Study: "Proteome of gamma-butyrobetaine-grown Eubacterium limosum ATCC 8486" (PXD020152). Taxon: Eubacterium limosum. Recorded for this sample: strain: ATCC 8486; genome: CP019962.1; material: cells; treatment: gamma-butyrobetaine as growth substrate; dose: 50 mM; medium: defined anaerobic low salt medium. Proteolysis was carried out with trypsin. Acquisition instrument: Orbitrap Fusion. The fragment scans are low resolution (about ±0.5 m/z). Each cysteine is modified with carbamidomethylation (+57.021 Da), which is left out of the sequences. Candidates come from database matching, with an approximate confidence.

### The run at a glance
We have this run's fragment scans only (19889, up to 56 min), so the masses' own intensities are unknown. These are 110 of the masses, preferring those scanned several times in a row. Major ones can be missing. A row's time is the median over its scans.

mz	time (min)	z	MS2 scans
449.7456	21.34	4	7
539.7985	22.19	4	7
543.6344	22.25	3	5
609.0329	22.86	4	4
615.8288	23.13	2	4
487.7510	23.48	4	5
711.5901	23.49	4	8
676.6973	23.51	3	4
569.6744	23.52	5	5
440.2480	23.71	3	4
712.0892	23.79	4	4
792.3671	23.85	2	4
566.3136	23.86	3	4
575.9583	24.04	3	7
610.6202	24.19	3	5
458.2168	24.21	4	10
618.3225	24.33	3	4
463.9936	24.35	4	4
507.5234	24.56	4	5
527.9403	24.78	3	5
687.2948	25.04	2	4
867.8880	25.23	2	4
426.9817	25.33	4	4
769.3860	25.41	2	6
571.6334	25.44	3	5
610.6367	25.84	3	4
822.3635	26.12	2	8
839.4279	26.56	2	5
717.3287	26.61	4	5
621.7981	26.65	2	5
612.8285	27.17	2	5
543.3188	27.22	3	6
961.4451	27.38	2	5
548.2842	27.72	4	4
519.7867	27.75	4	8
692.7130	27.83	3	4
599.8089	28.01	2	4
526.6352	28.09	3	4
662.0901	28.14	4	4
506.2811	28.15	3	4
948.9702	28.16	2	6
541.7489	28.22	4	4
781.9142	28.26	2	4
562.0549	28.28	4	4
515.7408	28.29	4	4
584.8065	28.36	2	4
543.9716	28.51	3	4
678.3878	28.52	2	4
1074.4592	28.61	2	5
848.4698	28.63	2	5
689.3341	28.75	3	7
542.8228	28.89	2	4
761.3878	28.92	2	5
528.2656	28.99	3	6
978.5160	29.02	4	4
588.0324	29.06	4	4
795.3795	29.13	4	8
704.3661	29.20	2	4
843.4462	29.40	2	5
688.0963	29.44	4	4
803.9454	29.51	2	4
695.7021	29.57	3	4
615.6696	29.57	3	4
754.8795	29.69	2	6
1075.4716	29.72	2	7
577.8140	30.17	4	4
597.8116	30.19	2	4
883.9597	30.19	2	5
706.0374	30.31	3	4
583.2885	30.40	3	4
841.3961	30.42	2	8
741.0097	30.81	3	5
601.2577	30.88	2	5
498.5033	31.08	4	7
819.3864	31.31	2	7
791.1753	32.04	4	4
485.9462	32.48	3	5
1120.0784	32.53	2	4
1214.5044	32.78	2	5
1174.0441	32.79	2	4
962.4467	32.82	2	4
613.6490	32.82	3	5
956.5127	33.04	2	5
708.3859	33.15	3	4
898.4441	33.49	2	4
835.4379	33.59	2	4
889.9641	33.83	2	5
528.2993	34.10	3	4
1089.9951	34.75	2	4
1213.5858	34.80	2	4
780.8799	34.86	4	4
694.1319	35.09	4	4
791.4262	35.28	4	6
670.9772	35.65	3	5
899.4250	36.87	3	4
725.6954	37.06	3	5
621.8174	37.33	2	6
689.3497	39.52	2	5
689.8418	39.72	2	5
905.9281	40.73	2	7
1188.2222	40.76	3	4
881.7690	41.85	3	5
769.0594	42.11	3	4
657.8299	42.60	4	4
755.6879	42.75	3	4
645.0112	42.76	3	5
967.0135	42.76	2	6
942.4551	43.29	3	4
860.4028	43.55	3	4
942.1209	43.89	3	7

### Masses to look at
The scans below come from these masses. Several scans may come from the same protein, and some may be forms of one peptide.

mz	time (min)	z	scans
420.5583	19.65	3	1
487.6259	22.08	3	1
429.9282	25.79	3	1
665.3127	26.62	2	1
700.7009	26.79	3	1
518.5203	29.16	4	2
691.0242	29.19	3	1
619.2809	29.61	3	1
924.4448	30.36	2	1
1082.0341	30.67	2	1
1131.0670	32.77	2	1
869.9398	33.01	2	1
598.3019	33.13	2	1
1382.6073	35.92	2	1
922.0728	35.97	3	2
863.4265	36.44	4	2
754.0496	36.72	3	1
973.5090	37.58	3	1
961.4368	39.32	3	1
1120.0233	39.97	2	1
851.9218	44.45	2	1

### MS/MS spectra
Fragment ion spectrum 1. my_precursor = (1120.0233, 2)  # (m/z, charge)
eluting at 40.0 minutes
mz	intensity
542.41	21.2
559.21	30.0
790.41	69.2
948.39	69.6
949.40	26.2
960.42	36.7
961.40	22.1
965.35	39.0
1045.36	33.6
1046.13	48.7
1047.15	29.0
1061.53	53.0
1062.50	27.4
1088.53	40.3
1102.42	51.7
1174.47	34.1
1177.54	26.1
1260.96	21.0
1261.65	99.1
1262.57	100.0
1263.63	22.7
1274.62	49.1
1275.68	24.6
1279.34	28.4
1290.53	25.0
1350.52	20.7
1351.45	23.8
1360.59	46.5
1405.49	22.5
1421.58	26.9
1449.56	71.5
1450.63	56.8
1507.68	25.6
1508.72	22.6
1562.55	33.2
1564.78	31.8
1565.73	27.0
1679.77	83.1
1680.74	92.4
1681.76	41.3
Possible peptides:
1) EETETDLFGEQAVLCGGVTAL: moderate
From: Ketol-acid reductoisomerase (NADP(+)) (ilvC, A0A0U3G7G1), if the peptide is right
Interpreted peaks:
790.41 → y8
960.42 → y10
961.40 → y10 13C
965.35 → b8
1088.53 → y11
1274.62 → y13
1275.68 → y13 13C
1279.34 → b11
1350.52 → b12
1421.58 → y14
1449.56 → b13
1450.63 → b13 13C
1562.55 → b14

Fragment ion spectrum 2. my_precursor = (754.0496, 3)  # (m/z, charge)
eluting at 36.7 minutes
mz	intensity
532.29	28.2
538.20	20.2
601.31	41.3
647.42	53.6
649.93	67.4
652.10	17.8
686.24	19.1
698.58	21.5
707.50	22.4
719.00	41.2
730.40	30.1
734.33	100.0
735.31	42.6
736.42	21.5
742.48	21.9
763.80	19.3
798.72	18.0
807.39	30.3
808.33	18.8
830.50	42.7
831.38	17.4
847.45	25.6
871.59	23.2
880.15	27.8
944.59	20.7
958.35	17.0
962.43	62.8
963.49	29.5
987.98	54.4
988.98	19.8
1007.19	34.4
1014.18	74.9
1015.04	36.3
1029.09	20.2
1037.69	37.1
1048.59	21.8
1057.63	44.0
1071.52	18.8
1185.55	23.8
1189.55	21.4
Possible peptides:
1) SVVSEVENNLNLDLSDGQLSK: very high
From: Wzz/FepE/Etk N-terminal domain-containing protein (B2M23_14035, A0AAC9QVX0)
Interpreted peaks:
532.29 → y5
538.20 → y10(2+)
601.31 → b6
647.42 → y6
649.93 → b12(2+)
652.10 → y12(2+)
707.50 → b13(2+)
730.40 → b7
734.33 → y7
735.31 → y7 13C
763.80 → b14(2+)
807.39 → b15(2+)
830.50 → y15(2+)
847.45 → y8
880.15 → y16(2+)
944.59 → y17(2+)
958.35 → b9
962.43 → y9
963.49 → y9 13C
987.98 → y18(2+)
1014.18 → b19(2+)
1037.69 → y19(2+)
1048.59 → b20-H2O(2+)
1057.63 → b20(2+)
1071.52 → b10
1185.55 → b11
1189.55 → y11

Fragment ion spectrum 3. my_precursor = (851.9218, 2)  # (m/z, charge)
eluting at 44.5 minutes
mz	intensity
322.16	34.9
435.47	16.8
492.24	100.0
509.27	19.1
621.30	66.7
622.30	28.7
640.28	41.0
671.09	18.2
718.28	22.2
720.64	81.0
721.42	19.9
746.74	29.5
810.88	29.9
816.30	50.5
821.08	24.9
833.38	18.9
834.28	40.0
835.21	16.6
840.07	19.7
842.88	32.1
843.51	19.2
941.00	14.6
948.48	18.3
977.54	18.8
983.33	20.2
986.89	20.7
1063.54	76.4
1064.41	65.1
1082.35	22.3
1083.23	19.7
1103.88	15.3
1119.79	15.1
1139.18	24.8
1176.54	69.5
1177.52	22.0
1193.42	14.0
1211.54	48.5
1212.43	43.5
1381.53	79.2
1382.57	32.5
Possible peptides:
1) DFTYIDDIVEGIFR: very high
From: NAD-dependent epimerase (B2M23_18685, A0AAC9W4L0)
Interpreted peaks:
322.16 → y2
492.24 → y4
509.27 → b4-H2O
621.30 → y5
640.28 → b5
833.38 → y7
842.88 → precursor-H2O(2+)
948.48 → y8
983.33 → b8
1063.54 → y9
1064.41 → y9 13C
1082.35 → b9
1176.54 → y10
1177.52 → y10 13C
1193.42 → b10-H2O
1211.54 → b10
1212.43 → b10 13C
1381.53 → b12
1382.57 → b12 13C

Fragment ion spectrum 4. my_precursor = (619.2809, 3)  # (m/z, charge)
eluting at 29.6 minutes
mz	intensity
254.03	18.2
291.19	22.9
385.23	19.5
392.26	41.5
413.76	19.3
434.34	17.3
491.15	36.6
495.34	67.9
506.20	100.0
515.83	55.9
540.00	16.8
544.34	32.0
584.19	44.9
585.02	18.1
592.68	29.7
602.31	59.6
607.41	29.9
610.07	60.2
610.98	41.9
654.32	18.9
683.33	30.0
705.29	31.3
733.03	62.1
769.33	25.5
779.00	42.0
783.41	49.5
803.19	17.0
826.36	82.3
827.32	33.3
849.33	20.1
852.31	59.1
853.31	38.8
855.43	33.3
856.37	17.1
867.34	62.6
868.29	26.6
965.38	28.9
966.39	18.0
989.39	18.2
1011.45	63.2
Possible peptides:
1) YSISDTAEYGDYVTGSK: very high
From: Ketol-acid reductoisomerase (NADP(+)) (ilvC, A0A0U3G7G1)
Interpreted peaks:
291.19 → y3
385.23 → y7(2+)
392.26 → y4
413.76 → y8(2+)
434.34 → b8(2+)
491.15 → y5
495.34 → y9(2+)
515.83 → b9(2+)
544.34 → b10(2+)
592.68 → b11-H2O(2+)
654.32 → y6
683.33 → b12(2+)
733.03 → b13(2+)
769.33 → y7
783.41 → b14(2+)
803.19 → y15(2+) or b15-H2O(2+)
826.36 → y8
827.32 → y8 13C
849.33 → b8-H2O
855.43 → b16(2+)
867.34 → b8
868.29 → b8 13C
989.39 → y9

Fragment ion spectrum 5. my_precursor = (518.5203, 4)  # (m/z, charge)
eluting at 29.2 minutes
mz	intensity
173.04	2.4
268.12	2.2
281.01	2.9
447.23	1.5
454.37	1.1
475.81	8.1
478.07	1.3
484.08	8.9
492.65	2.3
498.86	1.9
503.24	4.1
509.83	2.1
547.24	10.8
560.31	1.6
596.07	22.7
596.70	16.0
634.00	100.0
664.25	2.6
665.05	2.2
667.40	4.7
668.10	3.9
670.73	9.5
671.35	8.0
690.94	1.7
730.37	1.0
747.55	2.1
Possible peptides:
1) ATLFYDKDCNLGLLDGKK: very high
From: Ketol-acid reductoisomerase (NADP(+)) (ilvC, A0A0U3G7G1)
Interpreted peaks:
173.04 → b2
268.12 → b3-H2O
447.23 → y4
492.65 → y13(3+)
547.24 → y14(3+)
560.31 → y5
596.07 → y15(3+)
634.00 → y16(3+)
667.40 → y17(3+)
671.35 → b11(2+)
730.37 → y7
747.55 → b13-H2O(2+)

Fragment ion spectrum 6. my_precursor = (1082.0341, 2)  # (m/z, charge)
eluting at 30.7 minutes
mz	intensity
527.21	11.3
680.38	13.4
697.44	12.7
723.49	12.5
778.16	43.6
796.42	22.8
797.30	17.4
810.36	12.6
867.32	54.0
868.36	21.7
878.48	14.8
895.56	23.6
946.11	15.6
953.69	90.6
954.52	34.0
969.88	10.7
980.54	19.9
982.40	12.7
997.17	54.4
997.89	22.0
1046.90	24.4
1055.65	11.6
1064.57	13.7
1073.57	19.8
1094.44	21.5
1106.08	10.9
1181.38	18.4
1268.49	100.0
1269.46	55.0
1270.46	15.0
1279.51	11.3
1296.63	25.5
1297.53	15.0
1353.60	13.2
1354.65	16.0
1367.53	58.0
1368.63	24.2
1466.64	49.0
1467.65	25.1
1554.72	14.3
Possible peptides:
1) AVSPENVVVSSNIGSFNDAEK: very high
From: BMP family ABC transporter substrate-binding protein (B2M23_09040, A0AAC9QU54)
Interpreted peaks:
680.38 → b7-NH3
697.44 → b7
796.42 → b8
810.36 → y7
867.32 → y8
868.36 → y8 13C
878.48 → b9-NH3
895.56 → b9
953.69 → y18(2+)
980.54 → y9
982.40 → b10
997.17 → y19(2+)
1046.90 → y20(2+)
1094.44 → y10
1181.38 → y11
1268.49 → y12
1269.46 → y12 13C
1279.51 → b13-NH3
1296.63 → b13
1297.53 → b13 13C
1353.60 → b14
1367.53 → y13
1368.63 → y13 13C
1466.64 → y14
1467.65 → y14 13C

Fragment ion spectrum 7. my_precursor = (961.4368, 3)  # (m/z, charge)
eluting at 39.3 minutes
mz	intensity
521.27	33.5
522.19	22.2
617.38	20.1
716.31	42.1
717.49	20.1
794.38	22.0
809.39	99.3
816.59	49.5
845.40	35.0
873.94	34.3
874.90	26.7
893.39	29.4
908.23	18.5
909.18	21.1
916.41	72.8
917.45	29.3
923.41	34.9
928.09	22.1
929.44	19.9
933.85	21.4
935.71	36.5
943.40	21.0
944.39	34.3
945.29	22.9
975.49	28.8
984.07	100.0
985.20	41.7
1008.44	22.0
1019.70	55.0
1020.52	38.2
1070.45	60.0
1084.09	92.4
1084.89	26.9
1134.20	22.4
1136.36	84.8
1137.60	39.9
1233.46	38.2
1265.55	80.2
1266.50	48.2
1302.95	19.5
Possible peptides:
1) AGFEVLVEAGYEPESAYFECINEMK: high
From: Ketol-acid reductoisomerase (NADP(+)) (ilvC, A0A0U3G7G1)
Interpreted peaks:
521.27 → y4
617.38 → y9(2+) or b6
716.31 → b7
717.49 → b7 13C
794.38 → y6
809.39 → y13(2+)
816.59 → b16-H2O(2+)
845.40 → b8
873.94 → y14(2+)
916.41 → b9
917.45 → b9 13C
923.41 → y7
984.07 → y16(2+)
1019.70 → y17(2+)
1070.45 → y8
1084.09 → y18(2+)
1233.46 → y9
1265.55 → b12
1266.50 → b12 13C
1302.95 → b23(2+)

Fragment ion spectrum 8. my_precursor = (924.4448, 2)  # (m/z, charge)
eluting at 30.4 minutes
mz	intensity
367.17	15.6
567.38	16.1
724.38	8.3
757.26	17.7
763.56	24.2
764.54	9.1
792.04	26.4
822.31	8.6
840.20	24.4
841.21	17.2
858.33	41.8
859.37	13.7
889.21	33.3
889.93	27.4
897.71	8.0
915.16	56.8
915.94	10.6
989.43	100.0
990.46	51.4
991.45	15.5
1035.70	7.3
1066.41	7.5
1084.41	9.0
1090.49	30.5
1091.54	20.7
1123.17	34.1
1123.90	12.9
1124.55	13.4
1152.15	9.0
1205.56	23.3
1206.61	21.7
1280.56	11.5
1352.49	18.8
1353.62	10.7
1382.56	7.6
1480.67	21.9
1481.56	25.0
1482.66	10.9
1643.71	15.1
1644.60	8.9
Possible peptides:
1) TYTEFDTPEPVTVYGK with an M+1 precursor: very high
From: dTDP-4-dehydrorhamnose reductase (B2M23_08355, A0AAC9QTT4)
Interpreted peaks:
367.17 → y3
567.38 → y5
757.26 → b6
763.56 → y7
764.54 → y7 13C
792.04 → y14(2+)
840.20 → b7-H2O
858.33 → b7
859.37 → b7 13C
915.16 → precursor-H2O(2+)
989.43 → y9
990.46 → y9 13C
1066.41 → b9-H2O
1084.41 → b9
1090.49 → y10
1091.54 → y10 13C
1205.56 → y11
1206.61 → y11 13C
1280.56 → b11
1352.49 → y12
1353.62 → y12 13C
1480.67 → b13
1481.56 → y13
1482.66 → y13 13C
1643.71 → b14
1644.60 → b14 13C

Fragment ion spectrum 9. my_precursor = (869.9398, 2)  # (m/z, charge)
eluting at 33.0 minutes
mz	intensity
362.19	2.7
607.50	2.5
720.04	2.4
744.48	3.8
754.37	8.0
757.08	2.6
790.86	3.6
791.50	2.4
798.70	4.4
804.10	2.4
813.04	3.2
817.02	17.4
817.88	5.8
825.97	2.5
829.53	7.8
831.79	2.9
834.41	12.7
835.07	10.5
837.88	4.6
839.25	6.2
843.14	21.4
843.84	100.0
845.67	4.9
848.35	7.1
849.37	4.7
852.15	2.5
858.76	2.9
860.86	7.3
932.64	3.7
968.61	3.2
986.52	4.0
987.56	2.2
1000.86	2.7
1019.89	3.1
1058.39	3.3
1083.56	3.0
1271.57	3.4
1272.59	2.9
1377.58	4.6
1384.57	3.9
Possible peptides:
1) IIQISTDDVFGGMSQK: high
From: dTDP-4-dehydrorhamnose reductase (B2M23_08355, A0AAC9QTT4)
Interpreted peaks:
362.19 → y3
607.50 → y6
757.08 → y14(2+)
1083.56 → y10
1271.57 → y12
1272.59 → y12 13C
1377.58 → b13
1384.57 → y13

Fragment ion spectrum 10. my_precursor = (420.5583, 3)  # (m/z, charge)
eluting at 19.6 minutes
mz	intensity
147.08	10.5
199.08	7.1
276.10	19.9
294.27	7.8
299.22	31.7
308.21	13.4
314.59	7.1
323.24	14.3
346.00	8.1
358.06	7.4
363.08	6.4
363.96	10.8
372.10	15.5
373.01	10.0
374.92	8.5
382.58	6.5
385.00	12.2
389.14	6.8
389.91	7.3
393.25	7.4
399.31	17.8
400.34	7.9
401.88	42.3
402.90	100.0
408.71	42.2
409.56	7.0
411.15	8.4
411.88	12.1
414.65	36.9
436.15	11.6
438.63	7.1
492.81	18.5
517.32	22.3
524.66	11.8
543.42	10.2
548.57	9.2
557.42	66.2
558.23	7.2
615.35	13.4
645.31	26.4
Possible peptides:
1) RIESEQQLEK: very high
From: Ketol-acid reductoisomerase (NADP(+)) (ilvC, A0A0U3G7G1)
Interpreted peaks:
147.08 → y1
276.10 → y2
299.22 → b5-H2O(2+)
308.21 → b5(2+)
323.24 → y5(2+)
372.10 → b6(2+)
389.14 → y3
399.31 → b3
414.65 → precursor-H2O(3+)
436.15 → b7(2+)
492.81 → b8(2+)
517.32 → y4
543.42 → y9-H2O(2+)
557.42 → b9(2+)
615.35 → b5
645.31 → y5

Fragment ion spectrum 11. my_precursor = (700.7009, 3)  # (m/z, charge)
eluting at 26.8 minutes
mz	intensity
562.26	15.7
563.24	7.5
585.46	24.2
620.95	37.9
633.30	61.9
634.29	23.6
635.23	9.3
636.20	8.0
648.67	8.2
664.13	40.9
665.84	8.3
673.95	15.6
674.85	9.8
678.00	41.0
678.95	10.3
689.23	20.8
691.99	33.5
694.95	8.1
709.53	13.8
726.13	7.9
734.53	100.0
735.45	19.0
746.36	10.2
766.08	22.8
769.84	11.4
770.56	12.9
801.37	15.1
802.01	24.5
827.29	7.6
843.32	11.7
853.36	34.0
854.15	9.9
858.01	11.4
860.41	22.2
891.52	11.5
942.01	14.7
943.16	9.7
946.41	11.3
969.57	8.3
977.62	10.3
Possible peptides:
1) ITVTDKDPVEAANIANETAK: very high
From: Wzz/FepE/Etk N-terminal domain-containing protein (B2M23_14035, A0AAC9QVX0)
Interpreted peaks:
562.26 → y5
563.24 → y5 13C
585.46 → b11(2+)
620.95 → b12(2+)
633.30 → y6
634.29 → y6 13C
664.13 → y13(2+)
678.00 → b13(2+)
694.95 → precursor-H2O(3+)
734.53 → b14(2+)
746.36 → y7
769.84 → b15(2+)
827.29 → b16(2+)
843.32 → y16(2+) or y8-NH3
860.41 → y8
891.52 → b17(2+)
942.01 → b18(2+)
969.57 → b9
977.62 → b19(2+)

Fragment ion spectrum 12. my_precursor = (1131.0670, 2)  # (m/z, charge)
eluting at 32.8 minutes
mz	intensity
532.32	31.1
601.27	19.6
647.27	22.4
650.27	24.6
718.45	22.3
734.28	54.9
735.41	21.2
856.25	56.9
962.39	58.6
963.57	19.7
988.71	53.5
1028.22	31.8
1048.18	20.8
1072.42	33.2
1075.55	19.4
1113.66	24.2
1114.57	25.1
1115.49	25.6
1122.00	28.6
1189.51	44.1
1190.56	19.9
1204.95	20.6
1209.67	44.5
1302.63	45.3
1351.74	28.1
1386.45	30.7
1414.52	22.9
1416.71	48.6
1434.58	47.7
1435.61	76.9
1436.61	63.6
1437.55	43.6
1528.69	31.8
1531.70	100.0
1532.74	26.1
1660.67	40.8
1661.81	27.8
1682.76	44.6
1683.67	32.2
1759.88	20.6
Compared with scan 2, this peptide measures about 0.99 Da heavier. Recurring here: that scan's b6, y5, y6, y7, y9 and y11.
Possible peptides:
1) SVVSEVEN(deam)NLNLDLSDGQLSK: high
2) SVVSEVENN(deam)LNLDLSDGQLSK: very low
The doubt is over which residue is modified.
From: Wzz/FepE/Etk N-terminal domain-containing protein (B2M23_14035, A0AAC9QVX0)
Interpreted peaks, assuming the first:
532.32 → y5
601.27 → b6
647.27 → y6
734.28 → y7
735.41 → y7 13C
962.39 → y9
963.57 → y9 13C
988.71 → y18(2+)
1072.42 → b10
1075.55 → y10
1122.00 → precursor-H2O(2+)
1189.51 → y11
1190.56 → y11 13C
1302.63 → y12
1414.52 → b13
1416.71 → y13
1531.70 → y14
1532.74 → y14 13C
1660.67 → y15
1661.81 → y15 13C
1759.88 → y16

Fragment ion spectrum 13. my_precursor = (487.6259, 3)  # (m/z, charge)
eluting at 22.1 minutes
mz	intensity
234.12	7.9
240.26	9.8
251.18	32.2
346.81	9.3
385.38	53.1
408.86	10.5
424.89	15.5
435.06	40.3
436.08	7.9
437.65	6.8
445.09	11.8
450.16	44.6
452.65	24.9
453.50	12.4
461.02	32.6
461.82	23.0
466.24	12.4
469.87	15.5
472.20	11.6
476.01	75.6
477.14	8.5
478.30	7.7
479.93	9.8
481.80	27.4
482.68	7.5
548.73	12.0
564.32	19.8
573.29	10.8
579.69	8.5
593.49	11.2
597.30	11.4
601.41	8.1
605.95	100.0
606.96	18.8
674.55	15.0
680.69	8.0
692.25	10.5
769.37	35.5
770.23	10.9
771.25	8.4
Possible peptides:
1) LHNAQKPVALIEK: very high
From: Methyltransferase (B2M23_00050, A0AAC9QQ94)
Interpreted peaks:
234.12 → b2-NH3
251.18 → b2
346.81 → b6(2+)
385.38 → y7(2+)
445.09 → b8(2+)
450.16 → y12(3+)
481.80 → precursor-H2O(3+)
548.73 → y10(2+)
564.32 → b5
573.29 → y5
593.49 → b11(2+)
605.95 → y11(2+)
674.55 → y12(2+)
692.25 → b6
769.37 → y7
770.23 → y7 13C

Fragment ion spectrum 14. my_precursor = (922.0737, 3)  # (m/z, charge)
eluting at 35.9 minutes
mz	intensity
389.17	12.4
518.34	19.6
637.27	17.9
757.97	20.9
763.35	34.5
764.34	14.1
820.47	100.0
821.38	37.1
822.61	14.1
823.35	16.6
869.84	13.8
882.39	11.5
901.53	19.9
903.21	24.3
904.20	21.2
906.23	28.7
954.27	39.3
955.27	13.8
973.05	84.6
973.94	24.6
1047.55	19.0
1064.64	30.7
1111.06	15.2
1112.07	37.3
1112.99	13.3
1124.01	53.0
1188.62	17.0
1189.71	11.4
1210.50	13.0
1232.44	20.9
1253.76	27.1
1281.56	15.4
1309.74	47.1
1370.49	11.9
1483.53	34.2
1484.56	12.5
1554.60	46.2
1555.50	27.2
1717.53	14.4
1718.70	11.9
Possible peptides:
1) SDVDGYDAMTEEGIAYQVGNMEEIK: very high
From: DNA processing protein DprA (B2M23_17780, A0AAC9W421)
Interpreted peaks:
389.17 → y3 or a4
518.34 → y4
637.27 → b6
763.35 → y6
764.34 → y6 13C
820.47 → y7
821.38 → y7 13C
823.35 → b8
901.53 → y8-H2O
906.23 → y16(2+)
954.27 → b9
955.27 → b9 13C
973.05 → b18(2+)
1047.55 → y9
1064.64 → y19(2+)
1124.01 → b21(2+)
1188.62 → b22(2+)
1210.50 → y10
1232.44 → y22(2+)
1281.56 → y11 or y23(2+)
1309.74 → b24(2+)
1370.49 → b13
1483.53 → b14
1484.56 → b14 13C
1554.60 → b15
1555.50 → b15 13C

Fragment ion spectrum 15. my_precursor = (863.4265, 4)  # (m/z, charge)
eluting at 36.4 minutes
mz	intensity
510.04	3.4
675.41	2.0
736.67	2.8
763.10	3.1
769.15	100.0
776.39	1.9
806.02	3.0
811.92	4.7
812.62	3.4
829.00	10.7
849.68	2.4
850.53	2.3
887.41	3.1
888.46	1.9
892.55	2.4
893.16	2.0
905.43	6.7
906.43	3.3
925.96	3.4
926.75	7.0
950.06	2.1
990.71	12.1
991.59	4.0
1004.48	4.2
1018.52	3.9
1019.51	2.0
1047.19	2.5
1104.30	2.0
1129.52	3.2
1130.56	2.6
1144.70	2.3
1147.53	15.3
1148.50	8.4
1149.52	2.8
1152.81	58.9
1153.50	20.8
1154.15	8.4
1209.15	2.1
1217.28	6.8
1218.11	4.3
Possible peptides:
1) QAQIYATEIEPNLEDGNYLAFAHGFNIHFK: high
From: Ketol-acid reductoisomerase (NADP(+)) (ilvC, A0A0U3G7G1)
Interpreted peaks:
675.41 → b6
769.15 → y20(3+)
776.39 → b7
905.43 → b8
906.43 → b8 13C
925.96 → y16(2+)
990.71 → y17(2+)
1018.52 → b9
1019.51 → b9 13C
1129.52 → b10-H2O
1147.53 → b10
1148.50 → b10 13C
1152.81 → y20(2+)
1217.28 → y21(2+)

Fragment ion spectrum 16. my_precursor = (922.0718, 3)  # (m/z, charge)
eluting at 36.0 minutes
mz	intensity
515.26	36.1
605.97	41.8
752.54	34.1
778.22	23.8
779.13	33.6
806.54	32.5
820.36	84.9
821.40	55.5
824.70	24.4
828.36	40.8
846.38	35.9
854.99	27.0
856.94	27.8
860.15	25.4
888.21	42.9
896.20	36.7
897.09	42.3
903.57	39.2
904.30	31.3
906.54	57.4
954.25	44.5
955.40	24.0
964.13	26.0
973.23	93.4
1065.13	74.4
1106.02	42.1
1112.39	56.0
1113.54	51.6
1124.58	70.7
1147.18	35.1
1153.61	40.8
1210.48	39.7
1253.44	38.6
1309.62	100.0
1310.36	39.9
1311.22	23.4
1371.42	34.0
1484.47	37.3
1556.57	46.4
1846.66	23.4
Same precursor as scan 14 and at about the same time. The peaks in common include scan 14's b9, b18(2+), b24(2+), y7 and y10.
Possible peptides:
1) SDVDGYDAMTEEGIAYQVGNMEEIK: low
From: DNA processing protein DprA (B2M23_17780, A0AAC9W421), if the peptide is right
Interpreted peaks:
605.97 → y10(2+)
778.22 → b15(2+)
820.36 → y7
821.40 → y7 13C
954.25 → b9
955.40 → b9 13C
964.13 → b18-H2O(2+)
973.23 → b18(2+)
1210.48 → y10
1253.44 → b23(2+)
1309.62 → b24(2+)

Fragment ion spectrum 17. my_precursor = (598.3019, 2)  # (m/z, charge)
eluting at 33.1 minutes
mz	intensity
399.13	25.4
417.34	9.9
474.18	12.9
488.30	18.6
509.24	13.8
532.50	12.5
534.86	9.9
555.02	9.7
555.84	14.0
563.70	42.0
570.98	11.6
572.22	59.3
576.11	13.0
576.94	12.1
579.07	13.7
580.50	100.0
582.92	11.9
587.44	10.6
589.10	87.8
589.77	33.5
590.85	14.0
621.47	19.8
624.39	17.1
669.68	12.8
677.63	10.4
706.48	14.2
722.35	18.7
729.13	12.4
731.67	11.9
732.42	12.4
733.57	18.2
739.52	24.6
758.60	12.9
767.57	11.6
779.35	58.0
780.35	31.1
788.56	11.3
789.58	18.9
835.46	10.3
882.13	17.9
Possible peptides:
1) N(deam)STIGTFLDAR: high
From: DNA processing protein DprA (B2M23_17780, A0AAC9W421)
Interpreted peaks:
399.13 → b4-H2O
474.18 → b5 or y4
589.10 → precursor-H2O(2+)
722.35 → y6 or b7
779.35 → y7
780.35 → y7 13C
835.46 → b8

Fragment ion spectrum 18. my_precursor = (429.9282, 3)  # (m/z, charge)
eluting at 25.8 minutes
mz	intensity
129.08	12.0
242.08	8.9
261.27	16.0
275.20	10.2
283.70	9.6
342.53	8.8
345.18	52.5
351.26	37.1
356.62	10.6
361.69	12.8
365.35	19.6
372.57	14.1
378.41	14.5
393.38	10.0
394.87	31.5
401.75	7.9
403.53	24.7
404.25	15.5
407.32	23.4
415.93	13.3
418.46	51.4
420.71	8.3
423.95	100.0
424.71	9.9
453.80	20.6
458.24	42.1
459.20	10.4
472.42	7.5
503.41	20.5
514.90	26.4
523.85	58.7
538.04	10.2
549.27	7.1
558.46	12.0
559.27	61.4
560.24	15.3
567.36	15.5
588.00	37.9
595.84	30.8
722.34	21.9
Possible peptides:
1) IKPINYTLPTK: very high
From: Methyltransferase (B2M23_00050, A0AAC9QQ94)
Interpreted peaks:
129.08 → y1-H2O
242.08 → b2
283.70 → b5(2+)
345.18 → y3
361.69 → y6(2+)
365.35 → b6(2+)
415.93 → b7(2+)
418.46 → y7(2+)
423.95 → precursor-H2O(3+)
458.24 → y4
459.20 → y4 13C
472.42 → b8(2+)
514.90 → y9-H2O(2+)
523.85 → y9(2+)
549.27 → b5-NH3
559.27 → y5
560.24 → y5 13C
588.00 → y10(2+)
722.34 → y6

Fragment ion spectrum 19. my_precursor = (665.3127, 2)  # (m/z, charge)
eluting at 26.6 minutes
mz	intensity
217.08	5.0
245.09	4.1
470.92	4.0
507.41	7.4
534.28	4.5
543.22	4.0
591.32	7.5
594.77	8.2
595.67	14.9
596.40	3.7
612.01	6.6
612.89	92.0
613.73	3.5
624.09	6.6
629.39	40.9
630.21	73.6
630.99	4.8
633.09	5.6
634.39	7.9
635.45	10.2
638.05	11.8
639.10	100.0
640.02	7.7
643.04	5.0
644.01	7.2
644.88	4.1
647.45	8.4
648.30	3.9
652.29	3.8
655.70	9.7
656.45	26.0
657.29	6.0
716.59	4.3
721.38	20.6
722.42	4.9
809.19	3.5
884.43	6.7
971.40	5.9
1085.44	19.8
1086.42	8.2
Possible peptides:
1) MINSYSENFPK: very high
From: DNA processing protein DprA (B2M23_17780, A0AAC9W421)
Interpreted peaks:
217.08 → a2
245.09 → b2
534.28 → y9-H2O(2+)
543.22 → y9(2+)
634.39 → y5
656.45 → precursor-H2O(2+)
721.38 → y6
722.42 → y6 13C
884.43 → y7
971.40 → y8
1085.44 → y9

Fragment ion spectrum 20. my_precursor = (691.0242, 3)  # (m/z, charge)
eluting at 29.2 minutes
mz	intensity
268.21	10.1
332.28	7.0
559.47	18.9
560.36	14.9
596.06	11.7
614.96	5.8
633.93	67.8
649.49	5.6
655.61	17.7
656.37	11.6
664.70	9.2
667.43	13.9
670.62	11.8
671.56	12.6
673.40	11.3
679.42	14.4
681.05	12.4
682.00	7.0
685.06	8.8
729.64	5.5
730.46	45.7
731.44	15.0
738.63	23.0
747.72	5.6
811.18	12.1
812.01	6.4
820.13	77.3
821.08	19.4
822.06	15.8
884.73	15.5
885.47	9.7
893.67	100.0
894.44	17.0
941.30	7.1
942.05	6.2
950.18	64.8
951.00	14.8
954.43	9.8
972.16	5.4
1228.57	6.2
The same neutral mass as scan 5, in a different charge state and at about the same time. Recurring here: that scan's b11(2+), y7, y16(3+) and y17(3+).
Possible peptides:
1) ATLFYDKDCNLGLLDGKK: very high
From: Ketol-acid reductoisomerase (NADP(+)) (ilvC, A0A0U3G7G1)
Interpreted peaks:
268.21 → b3-H2O
332.28 → y3
559.47 → y10(2+)
596.06 → y15(3+) or b5
614.96 → b10(2+)
633.93 → y16(3+)
667.43 → y17(3+)
671.56 → b11(2+)
673.40 → y6
681.05 → y12(2+)
685.06 → precursor-H2O(3+)
729.64 → y13-H2O(2+)
730.46 → y7
731.44 → y7 13C
738.63 → y13(2+)
820.13 → y14(2+)
893.67 → y15(2+)
950.18 → y16(2+)
954.43 → b8
1228.57 → b10

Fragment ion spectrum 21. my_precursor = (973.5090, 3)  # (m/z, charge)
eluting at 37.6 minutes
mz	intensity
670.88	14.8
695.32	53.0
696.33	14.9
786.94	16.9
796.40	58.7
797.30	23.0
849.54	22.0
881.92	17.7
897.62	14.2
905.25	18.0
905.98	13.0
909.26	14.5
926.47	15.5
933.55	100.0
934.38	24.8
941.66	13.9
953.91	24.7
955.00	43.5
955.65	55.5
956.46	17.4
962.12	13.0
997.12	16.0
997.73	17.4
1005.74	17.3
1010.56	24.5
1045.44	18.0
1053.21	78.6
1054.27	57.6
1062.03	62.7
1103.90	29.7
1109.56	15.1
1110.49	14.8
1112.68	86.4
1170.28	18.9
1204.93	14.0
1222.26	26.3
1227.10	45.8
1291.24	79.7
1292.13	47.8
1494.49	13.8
Possible peptides:
1) DLVLDKDAQNVEIGGEIVTLTDIEYR: high
From: Stage 0 sporulation protein A homolog (B2M23_15250, A0AAC9QWB6)
Interpreted peaks:
670.88 → b12(2+)
695.32 → y5
696.33 → y5 13C
796.40 → y6
797.30 → y6 13C
955.00 → b18(2+)
1005.74 → b19(2+)
1010.56 → y8
1053.21 → b20-H2O(2+)
1062.03 → b20(2+)
1109.56 → y9
1112.68 → b21(2+) or b10
1170.28 → b22(2+)
1227.10 → b23(2+)
1291.24 → b24(2+)

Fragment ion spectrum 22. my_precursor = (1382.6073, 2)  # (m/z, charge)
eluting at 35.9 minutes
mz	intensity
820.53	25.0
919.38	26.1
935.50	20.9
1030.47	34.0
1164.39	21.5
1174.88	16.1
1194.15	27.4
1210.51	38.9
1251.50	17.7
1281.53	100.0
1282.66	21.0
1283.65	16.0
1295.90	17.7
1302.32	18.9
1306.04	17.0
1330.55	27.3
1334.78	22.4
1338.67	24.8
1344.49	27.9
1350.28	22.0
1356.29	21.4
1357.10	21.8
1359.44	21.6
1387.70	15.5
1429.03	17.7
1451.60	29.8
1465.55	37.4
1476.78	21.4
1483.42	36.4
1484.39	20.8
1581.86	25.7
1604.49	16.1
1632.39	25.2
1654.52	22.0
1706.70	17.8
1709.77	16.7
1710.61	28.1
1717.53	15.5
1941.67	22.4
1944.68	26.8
Possible peptides:
1) SDVDGYDAMTEEGIAYQVGNMEEIK: high
From: DNA processing protein DprA (B2M23_17780, A0AAC9W421)
Interpreted peaks:
919.38 → y8
1030.47 → y9-NH3
1210.51 → y10
1281.53 → y11
1282.66 → y11 13C
1451.60 → y13
1465.55 → b14-H2O
1483.42 → b14
1484.39 → b14 13C
1709.77 → y15
1717.53 → b16
1941.67 → y17
1944.68 → b18

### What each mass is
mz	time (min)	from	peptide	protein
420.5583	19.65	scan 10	RIESEQQLEK	ilvC
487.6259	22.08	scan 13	LHNAQKPVALIEK	Methyltransferase (A0AAC9QQ94)
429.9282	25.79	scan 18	IKPINYTLPTK	Methyltransferase (A0AAC9QQ94)
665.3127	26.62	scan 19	MINSYSENFPK	DNA processing protein DprA (A0AAC9W421)
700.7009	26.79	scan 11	ITVTDKDPVEAANIANETAK	Wzz/FepE/Etk N-terminal domain-containing protein (A0AAC9QVX0)
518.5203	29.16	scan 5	ATLFYDKDCNLGLLDGKK	ilvC
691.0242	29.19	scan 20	ATLFYDKDCNLGLLDGKK	ilvC
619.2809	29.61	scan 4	YSISDTAEYGDYVTGSK	ilvC
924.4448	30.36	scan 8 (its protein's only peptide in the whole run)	TYTEFDTPEPVTVYGK with an M+1 precursor	dTDP-4-dehydrorhamnose reductase (A0AAC9QTT4) (rests on one peptide)
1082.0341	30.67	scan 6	AVSPENVVVSSNIGSFNDAEK	BMP family ABC transporter substrate-binding protein (A0AAC9QU54)
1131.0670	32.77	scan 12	SVVSEVEN(deam)NLNLDLSDGQLSK (site uncertain)	Wzz/FepE/Etk N-terminal domain-containing protein (A0AAC9QVX0)
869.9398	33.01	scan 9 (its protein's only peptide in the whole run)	IIQISTDDVFGGMSQK	dTDP-4-dehydrorhamnose reductase (A0AAC9QTT4) (rests on one peptide)
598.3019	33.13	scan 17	N(deam)STIGTFLDAR	DNA processing protein DprA (A0AAC9W421)
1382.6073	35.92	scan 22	SDVDGYDAMTEEGIAYQVGNMEEIK	DNA processing protein DprA (A0AAC9W421)
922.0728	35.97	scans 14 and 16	SDVDGYDAMTEEGIAYQVGNMEEIK	DNA processing protein DprA (A0AAC9W421)
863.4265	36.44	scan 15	QAQIYATEIEPNLEDGNYLAFAHGFNIHFK	ilvC
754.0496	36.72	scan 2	SVVSEVENNLNLDLSDGQLSK	Wzz/FepE/Etk N-terminal domain-containing protein (A0AAC9QVX0)
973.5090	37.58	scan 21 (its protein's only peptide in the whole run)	DLVLDKDAQNVEIGGEIVTLTDIEYR	Stage 0 sporulation protein A homolog (A0AAC9QWB6) (rests on one peptide)
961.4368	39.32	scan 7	AGFEVLVEAGYEPESAYFECINEMK	ilvC
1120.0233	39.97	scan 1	EETETDLFGEQAVLCGGVTAL (uncertain)	ilvC, if the peptide is right
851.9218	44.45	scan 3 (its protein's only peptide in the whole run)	DFTYIDDIVEGIFR	NAD-dependent epimerase (A0AAC9W4L0) (rests on one peptide)

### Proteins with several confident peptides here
- Scans 2, 11 and 12: 2 peptides of Wzz/FepE/Etk N-terminal domain-containing protein (B2M23_14035, A0AAC9QVX0). These scans cover residues 87-107 and 122-141 of its 236 residues.
- Scans 4, 5, 7, 10, 15 and 20: 5 peptides of Ketol-acid reductoisomerase (NADP(+)) (ilvC, A0A0U3G7G1). These scans cover residues 2-19, 86-115, 209-233, 249-265 and 307-316 of its 329 residues. Scan 1 may belong here too.
- Scans 8 and 9: 2 peptides of dTDP-4-dehydrorhamnose reductase (B2M23_08355, A0AAC9QTT4). These scans cover residues 99-130 of its 297 residues.
- Scans 13 and 18: 2 peptides of Methyltransferase (B2M23_00050, A0AAC9QQ94). These scans cover residues 141-164 of its 217 residues.
- Scans 14, 17, 19 and 22: 3 peptides of DNA processing protein DprA (B2M23_17780, A0AAC9W421). These scans cover residues 55-65, 82-92 and 264-288 of its 296 residues. Scan 16 may belong here too.